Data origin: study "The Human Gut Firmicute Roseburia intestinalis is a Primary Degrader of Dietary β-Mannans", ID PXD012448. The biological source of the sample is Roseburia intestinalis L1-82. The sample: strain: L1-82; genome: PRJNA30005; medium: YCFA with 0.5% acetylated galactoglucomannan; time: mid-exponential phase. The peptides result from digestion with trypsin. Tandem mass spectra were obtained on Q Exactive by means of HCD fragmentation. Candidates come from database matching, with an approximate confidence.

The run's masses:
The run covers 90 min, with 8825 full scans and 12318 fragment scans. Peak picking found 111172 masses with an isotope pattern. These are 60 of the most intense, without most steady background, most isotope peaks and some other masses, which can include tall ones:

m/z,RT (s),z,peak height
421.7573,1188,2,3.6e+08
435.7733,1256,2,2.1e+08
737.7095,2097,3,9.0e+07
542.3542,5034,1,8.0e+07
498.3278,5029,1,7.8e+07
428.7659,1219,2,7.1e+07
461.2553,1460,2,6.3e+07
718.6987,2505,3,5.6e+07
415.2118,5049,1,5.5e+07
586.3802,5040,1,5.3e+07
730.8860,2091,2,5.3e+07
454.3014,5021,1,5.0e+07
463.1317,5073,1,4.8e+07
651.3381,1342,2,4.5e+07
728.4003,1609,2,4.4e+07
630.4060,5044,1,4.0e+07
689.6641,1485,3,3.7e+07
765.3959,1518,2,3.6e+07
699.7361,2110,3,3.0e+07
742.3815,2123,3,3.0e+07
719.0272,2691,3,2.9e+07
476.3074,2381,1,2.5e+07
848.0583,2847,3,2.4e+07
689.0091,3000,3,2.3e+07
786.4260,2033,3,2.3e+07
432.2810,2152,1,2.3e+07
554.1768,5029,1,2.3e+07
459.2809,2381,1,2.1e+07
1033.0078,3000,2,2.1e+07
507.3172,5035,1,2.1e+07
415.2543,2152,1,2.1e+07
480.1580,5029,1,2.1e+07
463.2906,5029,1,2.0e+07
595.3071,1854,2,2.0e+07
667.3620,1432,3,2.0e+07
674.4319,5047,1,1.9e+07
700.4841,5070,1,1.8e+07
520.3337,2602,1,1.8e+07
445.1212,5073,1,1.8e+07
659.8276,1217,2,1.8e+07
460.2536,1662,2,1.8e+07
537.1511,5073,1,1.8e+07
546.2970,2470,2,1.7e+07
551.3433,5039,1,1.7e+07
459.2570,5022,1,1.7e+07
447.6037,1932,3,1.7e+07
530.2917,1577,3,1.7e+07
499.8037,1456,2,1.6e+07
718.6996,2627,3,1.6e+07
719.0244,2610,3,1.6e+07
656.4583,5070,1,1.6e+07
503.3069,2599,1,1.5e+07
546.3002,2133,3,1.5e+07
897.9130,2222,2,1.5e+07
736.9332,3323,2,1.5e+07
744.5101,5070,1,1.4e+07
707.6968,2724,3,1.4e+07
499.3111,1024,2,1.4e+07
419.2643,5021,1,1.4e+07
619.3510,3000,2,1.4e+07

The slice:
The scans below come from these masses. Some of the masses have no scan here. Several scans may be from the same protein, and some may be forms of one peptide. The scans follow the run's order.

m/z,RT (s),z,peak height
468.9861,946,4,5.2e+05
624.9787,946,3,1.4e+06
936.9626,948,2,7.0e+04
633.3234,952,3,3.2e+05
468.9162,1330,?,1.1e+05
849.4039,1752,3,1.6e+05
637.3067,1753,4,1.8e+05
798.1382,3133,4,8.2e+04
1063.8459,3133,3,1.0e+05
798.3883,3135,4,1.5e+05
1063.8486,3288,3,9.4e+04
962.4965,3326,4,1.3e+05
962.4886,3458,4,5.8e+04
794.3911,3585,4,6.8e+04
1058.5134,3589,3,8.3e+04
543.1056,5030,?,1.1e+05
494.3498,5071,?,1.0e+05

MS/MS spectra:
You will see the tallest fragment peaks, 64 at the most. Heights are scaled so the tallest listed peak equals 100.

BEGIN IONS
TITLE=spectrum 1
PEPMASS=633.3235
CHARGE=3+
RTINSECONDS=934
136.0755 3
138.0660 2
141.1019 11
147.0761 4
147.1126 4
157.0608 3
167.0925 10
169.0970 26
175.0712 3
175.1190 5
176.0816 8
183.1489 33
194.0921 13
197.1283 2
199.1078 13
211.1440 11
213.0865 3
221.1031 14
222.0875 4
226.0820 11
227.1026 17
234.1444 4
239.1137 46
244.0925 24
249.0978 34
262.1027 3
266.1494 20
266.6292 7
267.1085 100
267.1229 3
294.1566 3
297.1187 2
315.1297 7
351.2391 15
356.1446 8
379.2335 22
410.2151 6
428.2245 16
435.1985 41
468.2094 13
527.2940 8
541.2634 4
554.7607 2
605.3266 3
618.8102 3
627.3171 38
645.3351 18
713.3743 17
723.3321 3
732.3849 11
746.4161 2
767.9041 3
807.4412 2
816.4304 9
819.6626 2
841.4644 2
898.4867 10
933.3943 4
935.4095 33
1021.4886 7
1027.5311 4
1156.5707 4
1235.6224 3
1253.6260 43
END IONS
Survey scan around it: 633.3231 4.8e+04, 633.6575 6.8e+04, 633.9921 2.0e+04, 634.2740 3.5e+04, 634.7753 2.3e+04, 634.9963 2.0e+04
Matched peaks: 141.10 [int(PA-CO)]; 147.11 [y1]; 169.10 [int(PA)]; 183.15 [int(PI-CO)]; 199.11 [int(EP-CO)]; 211.14 [int(PI)]; 227.10 [int(EP)]; 234.14 [y2]; 239.11 [a2]; 249.10 [b2-H2O]; 266.15 [int(PAP)]; 266.63 [b5 2+]; 267.11 [b2]; 294.16 [int(VH(cam))]; 356.14 [int(PEE)]; 379.23 [int(PAPI)]; 410.22 [y3-H2O]; 428.22 [y3]; 435.20 [b4]; 527.29 [y4]; 541.26 [int(PEEGK)]; 605.33 [int(PAPIPE)]; 627.32 [y10 2+]; 645.34 [b6]; 713.37 [y5]; 732.38 [y12 2+]; 767.90 [y13 2+]; 816.43 [y14 2+]; 841.46 [y6]; 898.49 [y7]; 1027.53 [y8]; 1156.57 [y9]; 1235.62 [y10-H2O]; 1253.63 [y10]
Ranking:
1. HEPAPIPEEGKWVH(cam)SK | fairly confident
From: NIF system FeS cluster assembly NifU N-terminal domain-containing protein (RIL182_01791, C7GFG2)

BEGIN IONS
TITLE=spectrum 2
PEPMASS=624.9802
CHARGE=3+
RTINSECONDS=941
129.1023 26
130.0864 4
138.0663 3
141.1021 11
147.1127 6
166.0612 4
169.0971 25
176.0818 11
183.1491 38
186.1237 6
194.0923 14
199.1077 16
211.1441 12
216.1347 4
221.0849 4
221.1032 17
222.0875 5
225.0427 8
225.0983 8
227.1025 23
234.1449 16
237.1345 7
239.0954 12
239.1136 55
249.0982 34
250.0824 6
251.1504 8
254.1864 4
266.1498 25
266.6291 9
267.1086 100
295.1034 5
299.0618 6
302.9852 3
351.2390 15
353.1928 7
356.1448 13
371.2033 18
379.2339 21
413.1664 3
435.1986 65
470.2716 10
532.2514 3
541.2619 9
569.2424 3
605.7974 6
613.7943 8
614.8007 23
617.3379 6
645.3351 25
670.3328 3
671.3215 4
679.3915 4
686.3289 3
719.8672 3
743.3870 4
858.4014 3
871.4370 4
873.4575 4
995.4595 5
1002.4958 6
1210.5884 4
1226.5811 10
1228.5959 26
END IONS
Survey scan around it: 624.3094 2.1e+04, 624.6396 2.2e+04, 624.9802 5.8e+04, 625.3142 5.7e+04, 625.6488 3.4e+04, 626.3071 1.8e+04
Relative to scan 1, the neutral mass is about 25.03 Da lighter. Recurring here: that scan's b2, b4, b5 2+, b6, y1 and y2. Shifted by that mass, divided by the ion's charge: that scan's y7 to 873.46, y8 to 1002.50, y10 to 1228.60, y10 2+ to 614.80, y12 2+ to 719.87.
Matched peaks: 129.10 [y1-H2O]; 130.09 [y1-NH3]; 141.10 [int(PA-CO)]; 147.11 [y1]; 169.10 [int(PA)]; 183.15 [int(PI-CO)]; 186.12 [int(GK)]; 199.11 [int(EP-CO)]; 211.14 [int(PI)]; 216.13 [y2-H2O]; 225.10 [int(HS)]; 227.10 [int(EP)]; 234.14 [y2]; 237.13 [int(VH)]; 239.11 [a2]; 249.10 [b2-H2O]; 266.15 [int(PAP)]; 266.63 [b5 2+]; 267.11 [b2]; 353.19 [y3-H2O]; 356.14 [int(PEE)]; 371.20 [y3]; 379.23 [int(PAPI)]; 413.17 [int(PEEG)]; 435.20 [b4]; 470.27 [y4]; 532.25 [b5]; 541.26 [int(PEEGK)]; 605.80 [y10-H2O 2+]; 614.80 [y10 2+]; 617.34 [a6]; 645.34 [b6]; 670.33 [y5-H2O]; 719.87 [y12 2+]; 871.44 [b8]; 873.46 [y7]; 1002.50 [y8]; 1210.59 [y10-H2O]; 1228.60 [y10]
Ranking:
1. HEPAPIPEEGKW(diox)VHSK | fairly confident
From: NIF system FeS cluster assembly NifU N-terminal domain-containing protein (RIL182_01791, C7GFG2)

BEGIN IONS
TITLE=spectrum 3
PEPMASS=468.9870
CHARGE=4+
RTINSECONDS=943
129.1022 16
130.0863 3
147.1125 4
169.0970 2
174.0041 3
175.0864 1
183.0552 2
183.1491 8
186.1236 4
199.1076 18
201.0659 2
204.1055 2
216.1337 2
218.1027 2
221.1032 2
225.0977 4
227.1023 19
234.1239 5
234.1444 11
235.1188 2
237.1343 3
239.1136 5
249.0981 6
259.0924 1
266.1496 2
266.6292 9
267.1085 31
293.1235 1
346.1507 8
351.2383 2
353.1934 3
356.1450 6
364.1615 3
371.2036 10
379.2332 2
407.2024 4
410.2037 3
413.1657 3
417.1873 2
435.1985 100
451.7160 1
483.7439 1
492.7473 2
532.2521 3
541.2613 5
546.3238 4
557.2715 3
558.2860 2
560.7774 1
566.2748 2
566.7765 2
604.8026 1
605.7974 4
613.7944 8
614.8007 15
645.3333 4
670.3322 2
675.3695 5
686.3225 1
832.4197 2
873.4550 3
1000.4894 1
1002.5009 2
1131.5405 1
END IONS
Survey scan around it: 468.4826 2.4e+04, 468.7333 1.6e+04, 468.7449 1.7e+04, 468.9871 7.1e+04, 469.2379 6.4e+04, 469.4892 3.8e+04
Same neutral mass as scan 2, in a different charge state and at about the same time. Shared peaks include that scan's b5 2+, b6, y1, y2, y3, y7, y8 and y10 2+.
Matched peaks: 129.10 [y1-H2O]; 130.09 [y1-NH3]; 147.11 [y1]; 169.10 [int(PA)]; 186.12 [int(GK)]; 199.11 [int(EP-CO)]; 216.13 [y2-H2O]; 218.10 [b4 2+]; 225.10 [int(HS)]; 227.10 [int(EP)]; 234.14 [y2]; 237.13 [int(VH)]; 239.11 [a2]; 249.10 [b2-H2O]; 259.09 [int(EE)]; 266.15 [int(PAP)]; 266.63 [b5 2+]; 267.11 [b2]; 346.15 [b3-H2O]; 353.19 [y3-H2O]; 356.15 [int(PEE)]; 364.16 [b3]; 371.20 [y3]; 379.23 [int(PAPI)]; 407.20 [a4]; 410.20 [y10 3+]; 413.17 [int(PEEG)]; 417.19 [b4-H2O]; 435.20 [b4]; 492.75 [y8-H2O 2+]; 532.25 [b5]; 541.26 [int(PEEGK)]; 557.27 [y9-H2O 2+]; 566.27 [y9 2+]; 566.78 [y9 2+ isotope]; 605.80 [y10-H2O 2+]; 614.80 [y10 2+]; 645.33 [b6]; 670.33 [y5-H2O]; 873.46 [y7]; 1002.50 [y8]; 1131.54 [y9]
Ranking:
1. HEPAPIPEEGKW(diox)VHSK | fairly confident
From: NIF system FeS cluster assembly NifU N-terminal domain-containing protein (RIL182_01791, C7GFG2)

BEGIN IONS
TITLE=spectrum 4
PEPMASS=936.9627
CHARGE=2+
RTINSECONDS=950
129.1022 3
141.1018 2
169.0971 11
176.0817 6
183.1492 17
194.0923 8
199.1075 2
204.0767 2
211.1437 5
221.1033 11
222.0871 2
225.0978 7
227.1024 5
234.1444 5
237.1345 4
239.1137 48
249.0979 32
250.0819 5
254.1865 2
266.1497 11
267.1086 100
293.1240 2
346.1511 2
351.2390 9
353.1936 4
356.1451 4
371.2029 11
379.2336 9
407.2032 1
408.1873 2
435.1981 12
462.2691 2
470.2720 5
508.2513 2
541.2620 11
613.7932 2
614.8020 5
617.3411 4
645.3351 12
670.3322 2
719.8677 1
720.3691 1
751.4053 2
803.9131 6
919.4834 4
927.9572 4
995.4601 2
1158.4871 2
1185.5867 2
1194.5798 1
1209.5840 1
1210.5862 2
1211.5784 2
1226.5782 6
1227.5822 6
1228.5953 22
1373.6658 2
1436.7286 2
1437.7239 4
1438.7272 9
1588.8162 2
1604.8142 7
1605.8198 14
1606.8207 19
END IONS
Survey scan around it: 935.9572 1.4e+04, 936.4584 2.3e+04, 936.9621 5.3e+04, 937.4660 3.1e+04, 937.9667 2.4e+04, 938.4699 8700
Matched peaks: 129.10 [y1-H2O]; 141.10 [int(PA-CO)]; 169.10 [int(PA)]; 183.15 [int(PI-CO)]; 199.11 [int(EP-CO)]; 211.14 [int(PI)]; 225.10 [int(HS)]; 227.10 [int(EP)]; 234.14 [y2]; 237.13 [int(VH)]; 239.11 [a2]; 249.10 [b2-H2O]; 266.15 [int(PAP)]; 267.11 [b2]; 346.15 [b3-H2O]; 353.19 [y3-H2O]; 356.15 [int(PEE)]; 371.20 [y3]; 379.23 [int(PAPI)]; 407.20 [a4]; 435.20 [b4]; 470.27 [y4]; 541.26 [int(PEEGK)]; 614.80 [y10 2+]; 617.34 [a6]; 645.34 [b6]; 670.33 [y5-H2O]; 719.87 [y12 2+]; 720.37 [y12 2+ isotope]; 803.91 [y14 2+]; 927.96 [p-H2O 2+]; 1185.59 [b11]; 1210.59 [y10-H2O]; 1211.58 [y10-NH3]; 1228.60 [y10]; 1438.73 [y12]; 1588.82 [y14-H2O]; 1606.82 [y14]
Ranking:
1. HEPAPIPEEGKW(diox)VHSK | tentative
From: NIF system FeS cluster assembly NifU N-terminal domain-containing protein (RIL182_01791, C7GFG2), if the peptide is right

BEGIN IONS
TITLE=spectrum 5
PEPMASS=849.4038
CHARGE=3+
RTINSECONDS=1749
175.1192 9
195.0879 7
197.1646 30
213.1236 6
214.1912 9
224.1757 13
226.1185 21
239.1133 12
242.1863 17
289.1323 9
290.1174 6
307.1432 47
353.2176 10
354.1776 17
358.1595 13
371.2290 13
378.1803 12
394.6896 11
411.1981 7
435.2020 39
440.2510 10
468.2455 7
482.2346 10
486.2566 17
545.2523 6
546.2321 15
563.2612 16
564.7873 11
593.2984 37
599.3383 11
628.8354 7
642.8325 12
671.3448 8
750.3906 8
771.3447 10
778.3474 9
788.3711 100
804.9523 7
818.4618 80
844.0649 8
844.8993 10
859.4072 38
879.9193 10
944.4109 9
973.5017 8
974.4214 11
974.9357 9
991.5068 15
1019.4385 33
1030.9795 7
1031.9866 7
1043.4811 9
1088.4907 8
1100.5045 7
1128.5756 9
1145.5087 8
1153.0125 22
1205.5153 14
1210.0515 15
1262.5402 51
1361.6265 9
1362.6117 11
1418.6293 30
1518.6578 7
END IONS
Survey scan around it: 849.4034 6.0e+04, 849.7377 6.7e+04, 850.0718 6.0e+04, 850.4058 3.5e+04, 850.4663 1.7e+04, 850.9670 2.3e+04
Matched peaks: 195.09 [int(HG)]; 214.19 [a2]; 224.18 [b2-H2O]; 226.12 [int(PQ)]; 239.11 [int(TH)]; 242.19 [b2]; 289.13 [y2-H2O]; 290.12 [y2-NH3]; 307.14 [y2]; 353.22 [b3-H2O]; 354.18 [int(PQQ)]; 358.16 [int(IED)]; 371.23 [b3]; 378.18 [y3]; 394.69 [y7 2+]; 411.20 [int(PQQG)]; 435.20 [y4]; 468.25 [b4-H2O]; 482.23 [int(PQQGA)]; 486.26 [b4]; 546.23 [y5-NH3]; 563.26 [y5]; 564.79 [b10 2+]; 593.30 [b11 2+]; 599.34 [b5]; 642.83 [b12 2+]; 671.34 [b13 2+]; 771.34 [y7-NH3]; 778.35 [y14 2+]; 788.37 [y7]; 859.41 [y8]; 879.92 [b16 2+]; 973.50 [b9-H2O]; 991.51 [b9]; 1019.44 [y9]; 1030.98 [y19 2+]; 1088.49 [y20 2+]; 1128.58 [b10]; 1153.01 [y21 2+]; 1205.52 [y10]; 1262.54 [y11]; 1418.63 [y13]
Ranking:
1. KIEDISGFTHGVGWC(cam)APQQGAC(cam)K | confident
From: NIF system FeS cluster assembly NifU N-terminal domain-containing protein (RIL182_01791, C7GFG2)

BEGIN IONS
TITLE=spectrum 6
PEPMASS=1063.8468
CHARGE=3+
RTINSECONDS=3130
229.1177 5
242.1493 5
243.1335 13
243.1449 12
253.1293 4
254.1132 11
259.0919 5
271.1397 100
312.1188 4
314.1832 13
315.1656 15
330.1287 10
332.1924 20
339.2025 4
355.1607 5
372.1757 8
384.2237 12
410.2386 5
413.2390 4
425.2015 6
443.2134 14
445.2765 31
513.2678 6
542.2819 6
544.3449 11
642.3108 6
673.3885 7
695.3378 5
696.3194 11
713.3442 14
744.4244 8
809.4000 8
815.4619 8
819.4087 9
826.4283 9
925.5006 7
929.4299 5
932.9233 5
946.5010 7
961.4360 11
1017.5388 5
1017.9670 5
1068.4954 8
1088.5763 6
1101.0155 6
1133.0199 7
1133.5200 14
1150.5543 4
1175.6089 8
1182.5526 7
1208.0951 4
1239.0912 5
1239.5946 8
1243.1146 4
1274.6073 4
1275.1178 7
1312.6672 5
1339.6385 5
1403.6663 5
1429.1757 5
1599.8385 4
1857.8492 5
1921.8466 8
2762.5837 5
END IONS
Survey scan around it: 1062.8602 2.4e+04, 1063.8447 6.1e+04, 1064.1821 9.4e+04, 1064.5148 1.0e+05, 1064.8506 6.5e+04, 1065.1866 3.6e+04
Matched peaks: 229.12 [int(VE)]; 242.15 [int(LQ)]; 243.13 [int(IE)]; 243.14 [a3]; 253.13 [b3-H2O]; 254.11 [b3-NH3]; 259.09 [int(EE)]; 271.14 [b3]; 312.12 [int(EEA-H2O)]; 314.18 [y3-H2O]; 315.17 [y3-NH3]; 330.13 [int(EEA)]; 332.19 [y3]; 372.18 [int(IEE)]; 384.22 [b4]; 413.24 [int(EALV)]; 443.21 [int(IEEA)]; 445.28 [y4]; 513.27 [b5]; 544.34 [y5]; 642.31 [b6]; 673.39 [y6]; 695.34 [b7-H2O]; 696.32 [b7-NH3]; 713.34 [b7]; 744.42 [y7]; 815.46 [y8]; 826.43 [b8]; 925.50 [b9]; 929.43 [y19-CH4SO 2+]; 932.92 [y18 2+]; 946.50 [y9]; 961.44 [y19 2+]; 1017.54 [y10]; 1017.97 [y20 2+]; 1068.50 [y21 2+]; 1088.58 [y11]; 1101.02 [y22-CH4SO 2+]; 1133.02 [y22 2+]; 1133.52 [y22 2+ isotope]; 1150.55 [y23-CH4SO 2+]; 1175.61 [y12]; 1182.55 [y23 2+]; 1239.09 [y24 2+]; 1239.59 [y24 2+ isotope]; 1274.61 [y25 2+]; 1275.12 [y25 2+ isotope]; 1312.67 [y13]; 1403.67 [y27 2+]; 1857.85 [y19-CH4SO]; 1921.85 [y19]
Ranking:
1. NGVIEEALVETIGC(cam)SGM(ox)THSAAMAAEVLQGK | confident
From: NIF system FeS cluster assembly NifU N-terminal domain-containing protein (RIL182_01791, C7GFG2)

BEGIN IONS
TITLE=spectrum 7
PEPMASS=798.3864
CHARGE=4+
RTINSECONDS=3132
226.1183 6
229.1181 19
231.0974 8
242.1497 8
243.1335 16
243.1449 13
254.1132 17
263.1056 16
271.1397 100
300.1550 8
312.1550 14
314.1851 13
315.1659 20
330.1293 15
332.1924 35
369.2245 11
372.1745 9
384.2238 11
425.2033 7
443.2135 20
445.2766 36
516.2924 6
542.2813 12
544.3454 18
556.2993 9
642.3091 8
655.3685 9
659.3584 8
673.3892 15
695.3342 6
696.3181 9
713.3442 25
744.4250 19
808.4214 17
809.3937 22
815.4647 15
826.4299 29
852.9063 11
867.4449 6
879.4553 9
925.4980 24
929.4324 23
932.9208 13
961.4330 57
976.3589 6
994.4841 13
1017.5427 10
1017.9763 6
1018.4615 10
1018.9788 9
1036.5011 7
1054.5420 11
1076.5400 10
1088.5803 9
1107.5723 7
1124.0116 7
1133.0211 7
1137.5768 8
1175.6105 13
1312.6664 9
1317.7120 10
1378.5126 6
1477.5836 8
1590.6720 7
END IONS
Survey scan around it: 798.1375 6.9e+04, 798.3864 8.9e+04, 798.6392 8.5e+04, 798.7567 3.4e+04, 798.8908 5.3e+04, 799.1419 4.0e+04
Matched peaks: 229.12 [int(VE)]; 231.10 [int(ET)]; 242.15 [int(LQ)]; 243.13 [int(IE)]; 243.14 [a3]; 254.11 [b3-NH3]; 271.14 [b3]; 300.16 [int(AEV)]; 314.19 [y3-H2O]; 315.17 [y3-NH3]; 330.13 [int(EEA)]; 332.19 [y3]; 372.17 [int(IEE)]; 384.22 [b4]; 443.21 [int(IEEA)]; 445.28 [y4]; 544.35 [y5]; 642.31 [b6]; 673.39 [y6]; 695.33 [b7-H2O]; 696.32 [b7-NH3]; 713.34 [b7]; 744.43 [y7]; 808.42 [b8-H2O]; 809.39 [y16 2+]; 815.46 [y8]; 826.43 [b8]; 852.91 [y17 2+]; 925.50 [b9]; 929.43 [y19-CH4SO 2+]; 932.92 [y18 2+]; 961.43 [y19 2+]; 1017.54 [y10]; 1017.98 [y20 2+]; 1054.54 [b10]; 1088.58 [y11]; 1124.01 [y22-H2O 2+]; 1133.02 [y22 2+]; 1137.58 [b11-H2O]; 1175.61 [y12]; 1312.67 [y13]
Ranking:
1. NGVIEEALVETIGC(cam)SGM(ox)THSAAMAAEVLQGK picked at isotope +1 | confident
From: NIF system FeS cluster assembly NifU N-terminal domain-containing protein (RIL182_01791, C7GFG2)

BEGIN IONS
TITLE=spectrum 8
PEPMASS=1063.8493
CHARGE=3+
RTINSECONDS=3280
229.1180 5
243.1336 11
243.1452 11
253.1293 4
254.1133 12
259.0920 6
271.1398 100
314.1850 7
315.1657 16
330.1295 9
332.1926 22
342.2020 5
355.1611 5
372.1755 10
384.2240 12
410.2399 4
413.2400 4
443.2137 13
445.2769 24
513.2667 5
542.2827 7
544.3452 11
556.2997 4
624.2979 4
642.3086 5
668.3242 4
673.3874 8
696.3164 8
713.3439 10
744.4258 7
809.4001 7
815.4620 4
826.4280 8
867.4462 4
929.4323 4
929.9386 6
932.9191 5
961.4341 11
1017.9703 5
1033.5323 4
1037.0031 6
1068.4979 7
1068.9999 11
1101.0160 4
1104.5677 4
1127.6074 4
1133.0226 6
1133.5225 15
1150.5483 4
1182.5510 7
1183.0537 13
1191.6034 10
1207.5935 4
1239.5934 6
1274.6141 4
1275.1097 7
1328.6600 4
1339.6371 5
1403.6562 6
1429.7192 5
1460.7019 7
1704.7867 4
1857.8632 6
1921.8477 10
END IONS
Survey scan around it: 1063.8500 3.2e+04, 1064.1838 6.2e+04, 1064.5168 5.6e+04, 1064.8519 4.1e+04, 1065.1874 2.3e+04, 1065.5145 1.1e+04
Same precursor as scan 6, but 3 min later. A modification may sit on another residue here, which would move the fragments between the two sites. Shared peaks include that scan's y19, y19 2+, y20 2+, y21 2+, y22 2+, y23 2+, y25 2+ and y27 2+.
Matched peaks: 229.12 [int(VE)]; 243.13 [int(IE)]; 243.15 [a3]; 253.13 [b3-H2O]; 254.11 [b3-NH3]; 259.09 [int(EE)]; 271.14 [b3]; 315.17 [y3-NH3]; 330.13 [int(EEA)]; 332.19 [y3]; 342.20 [int(VIE)]; 372.18 [int(IEE)]; 384.22 [b4]; 413.24 [int(EALV)]; 443.21 [int(IEEA)]; 445.28 [y4]; 513.27 [b5]; 544.35 [y5]; 624.30 [b6-H2O]; 642.31 [b6]; 673.39 [y6]; 696.32 [b7-NH3]; 713.34 [b7]; 744.43 [y7]; 815.46 [y8]; 826.43 [b8]; 929.43 [y19-CH4SO 2+]; 929.94 [y19-CH4SO 2+ isotope]; 932.92 [y18 2+]; 961.43 [y19 2+]; 1017.97 [y20 2+]; 1033.53 [y10]; 1068.50 [y21 2+]; 1069.00 [y21 2+ isotope]; 1101.02 [y22-CH4SO 2+]; 1104.57 [y11]; 1127.61 [y12-CH4SO]; 1133.02 [y22 2+]; 1133.52 [y22 2+ isotope]; 1150.55 [y23-CH4SO 2+]; 1182.55 [y23 2+]; 1183.05 [y23 2+ isotope]; 1191.60 [y12]; 1274.61 [y25 2+]; 1275.11 [y25 2+ isotope]; 1328.66 [y13]; 1403.66 [y27 2+]; 1429.72 [y14]; 1857.86 [y19-CH4SO]; 1921.85 [y19]
Ranking:
1. NGVIEEALVETIGC(cam)SGMTHSAAM(ox)AAEVLQGK | confident
From: NIF system FeS cluster assembly NifU N-terminal domain-containing protein (RIL182_01791, C7GFG2)

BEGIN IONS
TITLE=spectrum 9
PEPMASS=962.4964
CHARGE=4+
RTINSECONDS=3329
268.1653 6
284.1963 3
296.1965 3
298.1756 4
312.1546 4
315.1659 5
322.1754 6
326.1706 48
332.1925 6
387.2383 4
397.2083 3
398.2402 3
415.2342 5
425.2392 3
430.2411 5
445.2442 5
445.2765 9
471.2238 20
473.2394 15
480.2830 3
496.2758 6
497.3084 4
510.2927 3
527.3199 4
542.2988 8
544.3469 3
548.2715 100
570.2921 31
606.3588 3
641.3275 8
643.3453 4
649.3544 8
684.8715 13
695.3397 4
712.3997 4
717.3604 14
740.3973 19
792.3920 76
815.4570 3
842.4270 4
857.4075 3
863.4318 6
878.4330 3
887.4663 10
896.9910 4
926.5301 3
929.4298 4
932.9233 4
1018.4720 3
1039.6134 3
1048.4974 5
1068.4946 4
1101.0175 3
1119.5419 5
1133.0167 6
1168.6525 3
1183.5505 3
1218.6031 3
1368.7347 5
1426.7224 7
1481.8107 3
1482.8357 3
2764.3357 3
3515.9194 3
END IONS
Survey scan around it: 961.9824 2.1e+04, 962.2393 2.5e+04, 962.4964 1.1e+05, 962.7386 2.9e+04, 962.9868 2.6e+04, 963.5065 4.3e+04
Matched peaks: 296.20 [b3-H2O]; 315.17 [y3-NH3]; 332.19 [y3]; 445.28 [y4]; 510.29 [b5-NH3]; 527.32 [b5]; 544.35 [y5]; 649.35 [b12 2+]; 684.87 [b13 2+]; 815.46 [y8]; 896.99 [b17-H2O 2+]; 926.53 [b9]; 932.92 [y18 2+]; 1039.61 [b10]; 1068.49 [y21 2+]; 1101.02 [y22-CH4SO 2+]; 1133.02 [y22 2+]; 1168.65 [b11]; 1368.73 [b13]; 1481.81 [b14]
Ranking:
1. LSLNVKN(deam)GVIEEALVETIGC(cam)SGM(ox)THSAAMAAEVLQGK picked at isotope +2 | fairly confident
From: NIF system FeS cluster assembly NifU N-terminal domain-containing protein (RIL182_01791, C7GFG2)

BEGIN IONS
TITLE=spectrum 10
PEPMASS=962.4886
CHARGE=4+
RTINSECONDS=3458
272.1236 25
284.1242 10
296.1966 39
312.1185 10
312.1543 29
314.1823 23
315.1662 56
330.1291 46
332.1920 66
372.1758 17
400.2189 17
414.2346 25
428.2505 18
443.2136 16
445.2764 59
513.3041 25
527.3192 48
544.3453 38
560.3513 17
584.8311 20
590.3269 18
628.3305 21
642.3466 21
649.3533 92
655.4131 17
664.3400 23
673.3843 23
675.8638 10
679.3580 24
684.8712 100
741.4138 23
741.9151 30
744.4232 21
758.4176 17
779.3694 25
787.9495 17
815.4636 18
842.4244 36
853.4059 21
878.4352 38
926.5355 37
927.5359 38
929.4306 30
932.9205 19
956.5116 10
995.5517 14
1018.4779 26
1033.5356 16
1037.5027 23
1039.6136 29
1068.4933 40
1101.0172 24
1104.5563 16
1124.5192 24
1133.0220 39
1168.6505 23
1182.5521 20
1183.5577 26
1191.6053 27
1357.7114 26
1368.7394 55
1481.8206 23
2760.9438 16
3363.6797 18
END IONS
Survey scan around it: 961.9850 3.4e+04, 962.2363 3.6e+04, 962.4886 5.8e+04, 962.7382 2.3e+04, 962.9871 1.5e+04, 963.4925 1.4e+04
Matched peaks: 272.12 [int(N(deam)GV)]; 296.20 [b3-H2O]; 312.12 [int(EEA-H2O)]; 314.18 [y3-H2O]; 315.17 [y3-NH3]; 330.13 [int(EEA)]; 332.19 [y3]; 372.18 [int(IEE)]; 400.22 [int(VKN(deam)G)]; 414.23 [b8 2+]; 428.25 [b4]; 443.21 [int(IEEA)]; 445.28 [y4]; 527.32 [b5]; 544.35 [y5]; 584.83 [b11 2+]; 649.35 [b12 2+]; 655.41 [b6]; 673.38 [y6]; 675.86 [b13-H2O 2+]; 684.87 [b13 2+]; 741.41 [b14 2+]; 741.92 [b14 2+ isotope]; 744.42 [y7]; 815.46 [y8]; 926.54 [b9]; 927.54 [b9 isotope]; 932.92 [y18 2+]; 1033.54 [y10]; 1039.61 [b10]; 1068.49 [y21 2+]; 1101.02 [y22-CH4SO 2+]; 1133.02 [y22 2+]; 1168.65 [b11]; 1182.55 [y23 2+]; 1191.61 [y12]; 1368.74 [b13]; 1481.82 [b14]
Ranking:
1. LSLNVKN(deam)GVIEEALVETIGC(cam)SGMTHSAAM(ox)AAEVLQGK picked at isotope +2 | fairly confident
From: NIF system FeS cluster assembly NifU N-terminal domain-containing protein (RIL182_01791, C7GFG2)

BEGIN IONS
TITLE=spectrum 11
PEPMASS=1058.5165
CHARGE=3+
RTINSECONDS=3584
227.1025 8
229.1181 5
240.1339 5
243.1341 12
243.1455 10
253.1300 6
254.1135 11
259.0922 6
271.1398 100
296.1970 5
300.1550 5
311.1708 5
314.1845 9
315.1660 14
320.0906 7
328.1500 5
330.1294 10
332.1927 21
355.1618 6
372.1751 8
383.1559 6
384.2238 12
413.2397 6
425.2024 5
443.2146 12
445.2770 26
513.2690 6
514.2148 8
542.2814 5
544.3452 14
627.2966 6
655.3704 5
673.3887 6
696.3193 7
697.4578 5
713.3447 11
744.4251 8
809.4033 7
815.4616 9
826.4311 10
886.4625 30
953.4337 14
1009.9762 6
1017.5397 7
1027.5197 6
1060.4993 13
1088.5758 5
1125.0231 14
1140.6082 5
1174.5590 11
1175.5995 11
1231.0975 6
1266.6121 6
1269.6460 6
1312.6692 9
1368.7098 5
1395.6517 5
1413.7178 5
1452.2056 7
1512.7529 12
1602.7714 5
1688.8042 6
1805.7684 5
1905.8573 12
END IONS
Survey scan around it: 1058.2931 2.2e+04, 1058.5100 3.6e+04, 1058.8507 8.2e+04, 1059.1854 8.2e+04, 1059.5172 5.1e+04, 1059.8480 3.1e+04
Compared with scan 6, this peptide measures about 15.99 Da lighter. The peaks in common include that scan's y5, y6, y7, y8, y10, y11, y12 and y13. Shifted by that mass, divided by the ion's charge: that scan's y19 to 1905.86, y19 2+ to 953.43, y20 2+ to 1009.98, y21 2+ to 1060.50, y22 2+ to 1125.02.
Matched peaks: 229.12 [int(VE)]; 243.13 [int(IE)]; 243.15 [a3]; 253.13 [b3-H2O]; 254.11 [b3-NH3]; 259.09 [int(EE)]; 271.14 [b3]; 300.16 [int(AEV)]; 314.18 [y3-H2O]; 315.17 [y3-NH3]; 330.13 [int(EEA)]; 332.19 [y3]; 372.18 [int(IEE)]; 384.22 [b4]; 413.24 [int(EALV)]; 443.21 [int(IEEA)]; 445.28 [y4]; 513.27 [b5]; 544.35 [y5]; 673.39 [y6]; 696.32 [b7-NH3]; 713.34 [b7]; 744.43 [y7]; 809.40 [b8-NH3]; 815.46 [y8]; 826.43 [b8]; 953.43 [y19 2+]; 1009.98 [y20 2+]; 1017.54 [y10]; 1060.50 [y21 2+]; 1088.58 [y11]; 1125.02 [y22 2+]; 1174.56 [y23 2+]; 1175.60 [y12]; 1231.10 [y24 2+]; 1266.61 [y25 2+]; 1312.67 [y13]; 1395.65 [y27 2+]; 1413.72 [y14]; 1452.21 [y28 2+]; 1688.80 [y17]; 1905.86 [y19]
Ranking:
1. NGVIEEALVETIGC(cam)SGMTHSAAMAAEVLQGK | confident
From: NIF system FeS cluster assembly NifU N-terminal domain-containing protein (RIL182_01791, C7GFG2)

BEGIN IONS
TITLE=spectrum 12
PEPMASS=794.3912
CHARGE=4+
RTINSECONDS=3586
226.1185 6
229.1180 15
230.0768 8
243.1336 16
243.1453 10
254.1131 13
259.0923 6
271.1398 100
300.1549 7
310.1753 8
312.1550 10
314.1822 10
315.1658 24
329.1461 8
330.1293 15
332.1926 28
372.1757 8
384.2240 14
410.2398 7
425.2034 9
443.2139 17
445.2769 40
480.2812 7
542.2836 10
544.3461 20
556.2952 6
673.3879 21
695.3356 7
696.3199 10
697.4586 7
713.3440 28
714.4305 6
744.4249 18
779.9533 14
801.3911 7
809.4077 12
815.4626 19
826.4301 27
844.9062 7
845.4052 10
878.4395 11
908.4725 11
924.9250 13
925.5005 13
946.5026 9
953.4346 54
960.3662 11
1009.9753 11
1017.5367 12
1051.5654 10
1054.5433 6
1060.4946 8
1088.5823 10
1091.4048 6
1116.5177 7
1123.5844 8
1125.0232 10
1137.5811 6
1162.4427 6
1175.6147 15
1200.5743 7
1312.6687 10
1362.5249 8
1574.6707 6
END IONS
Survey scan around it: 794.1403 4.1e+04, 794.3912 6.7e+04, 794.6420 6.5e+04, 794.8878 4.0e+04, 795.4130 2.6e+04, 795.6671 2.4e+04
Matched peaks: 229.12 [int(VE)]; 243.13 [int(IE)]; 243.15 [a3]; 254.11 [b3-NH3]; 259.09 [int(EE)]; 271.14 [b3]; 300.15 [int(AEV)]; 314.18 [y3-H2O]; 315.17 [y3-NH3]; 330.13 [int(EEA)]; 332.19 [y3]; 372.18 [int(IEE)]; 384.22 [b4]; 443.21 [int(IEEA)]; 445.28 [y4]; 544.35 [y5]; 673.39 [y6]; 695.34 [b7-H2O]; 696.32 [b7-NH3]; 713.34 [b7]; 744.42 [y7]; 801.39 [y16 2+]; 809.41 [b8-NH3]; 815.46 [y8]; 826.43 [b8]; 844.91 [y17 2+]; 845.41 [y17 2+ isotope]; 908.47 [b9-NH3]; 924.93 [y18 2+]; 925.50 [b9]; 946.50 [y9]; 953.43 [y19 2+]; 1009.98 [y20 2+]; 1017.54 [y10]; 1054.54 [b10]; 1060.49 [y21 2+]; 1088.58 [y11]; 1116.52 [y22-NH3 2+]; 1125.02 [y22 2+]; 1137.58 [b11-H2O]; 1175.61 [y12]; 1312.67 [y13]
Ranking:
1. NGVIEEALVETIGC(cam)SGMTHSAAMAAEVLQGK picked at isotope +1 | confident
From: NIF system FeS cluster assembly NifU N-terminal domain-containing protein (RIL182_01791, C7GFG2)

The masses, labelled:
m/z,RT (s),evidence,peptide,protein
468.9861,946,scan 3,HEPAPIPEEGKW(diox)VHSK,NIF system FeS cluster assembly NifU N-terminal domain-containing protein (C7GFG2)
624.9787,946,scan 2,HEPAPIPEEGKW(diox)VHSK,NIF system FeS cluster assembly NifU N-terminal domain-containing protein (C7GFG2)
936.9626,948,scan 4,HEPAPIPEEGKW(diox)VHSK (only a guess),"NIF system FeS cluster assembly NifU N-terminal domain-containing protein (C7GFG2), if the peptide is right"
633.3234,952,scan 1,HEPAPIPEEGKWVH(cam)SK,NIF system FeS cluster assembly NifU N-terminal domain-containing protein (C7GFG2)
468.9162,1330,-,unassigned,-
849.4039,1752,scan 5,KIEDISGFTHGVGWC(cam)APQQGAC(cam)K,NIF system FeS cluster assembly NifU N-terminal domain-containing protein (C7GFG2)
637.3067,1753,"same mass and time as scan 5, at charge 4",KIEDISGFTHGVGWC(cam)APQQGAC(cam)K,NIF system FeS cluster assembly NifU N-terminal domain-containing protein (C7GFG2)
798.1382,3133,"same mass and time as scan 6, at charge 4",NGVIEEALVETIGC(cam)SGM(ox)THSAAMAAEVLQGK,NIF system FeS cluster assembly NifU N-terminal domain-containing protein (C7GFG2)
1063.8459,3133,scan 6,NGVIEEALVETIGC(cam)SGM(ox)THSAAMAAEVLQGK,NIF system FeS cluster assembly NifU N-terminal domain-containing protein (C7GFG2)
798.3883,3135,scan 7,NGVIEEALVETIGC(cam)SGM(ox)THSAAMAAEVLQGK picked at isotope +1,NIF system FeS cluster assembly NifU N-terminal domain-containing protein (C7GFG2)
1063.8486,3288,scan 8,NGVIEEALVETIGC(cam)SGMTHSAAM(ox)AAEVLQGK,NIF system FeS cluster assembly NifU N-terminal domain-containing protein (C7GFG2)
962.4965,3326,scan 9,LSLNVKN(deam)GVIEEALVETIGC(cam)SGM(ox)THSAAMAAEVLQGK picked at isotope +2,NIF system FeS cluster assembly NifU N-terminal domain-containing protein (C7GFG2)
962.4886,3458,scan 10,LSLNVKN(deam)GVIEEALVETIGC(cam)SGMTHSAAM(ox)AAEVLQGK picked at isotope +2,NIF system FeS cluster assembly NifU N-terminal domain-containing protein (C7GFG2)
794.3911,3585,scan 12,NGVIEEALVETIGC(cam)SGMTHSAAMAAEVLQGK picked at isotope +1,NIF system FeS cluster assembly NifU N-terminal domain-containing protein (C7GFG2)
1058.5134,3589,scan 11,NGVIEEALVETIGC(cam)SGMTHSAAMAAEVLQGK,NIF system FeS cluster assembly NifU N-terminal domain-containing protein (C7GFG2)
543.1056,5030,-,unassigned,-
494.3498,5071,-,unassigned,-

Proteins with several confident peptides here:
- Scans 1, 2, 3, 5, 6, 7, 8, 9, 10, 11 and 12: 4 peptides of NIF system FeS cluster assembly NifU N-terminal domain-containing protein (RIL182_01791, C7GFG2). These scans cover residues 19-94 of its 230 residues. Scan 4 may belong here too.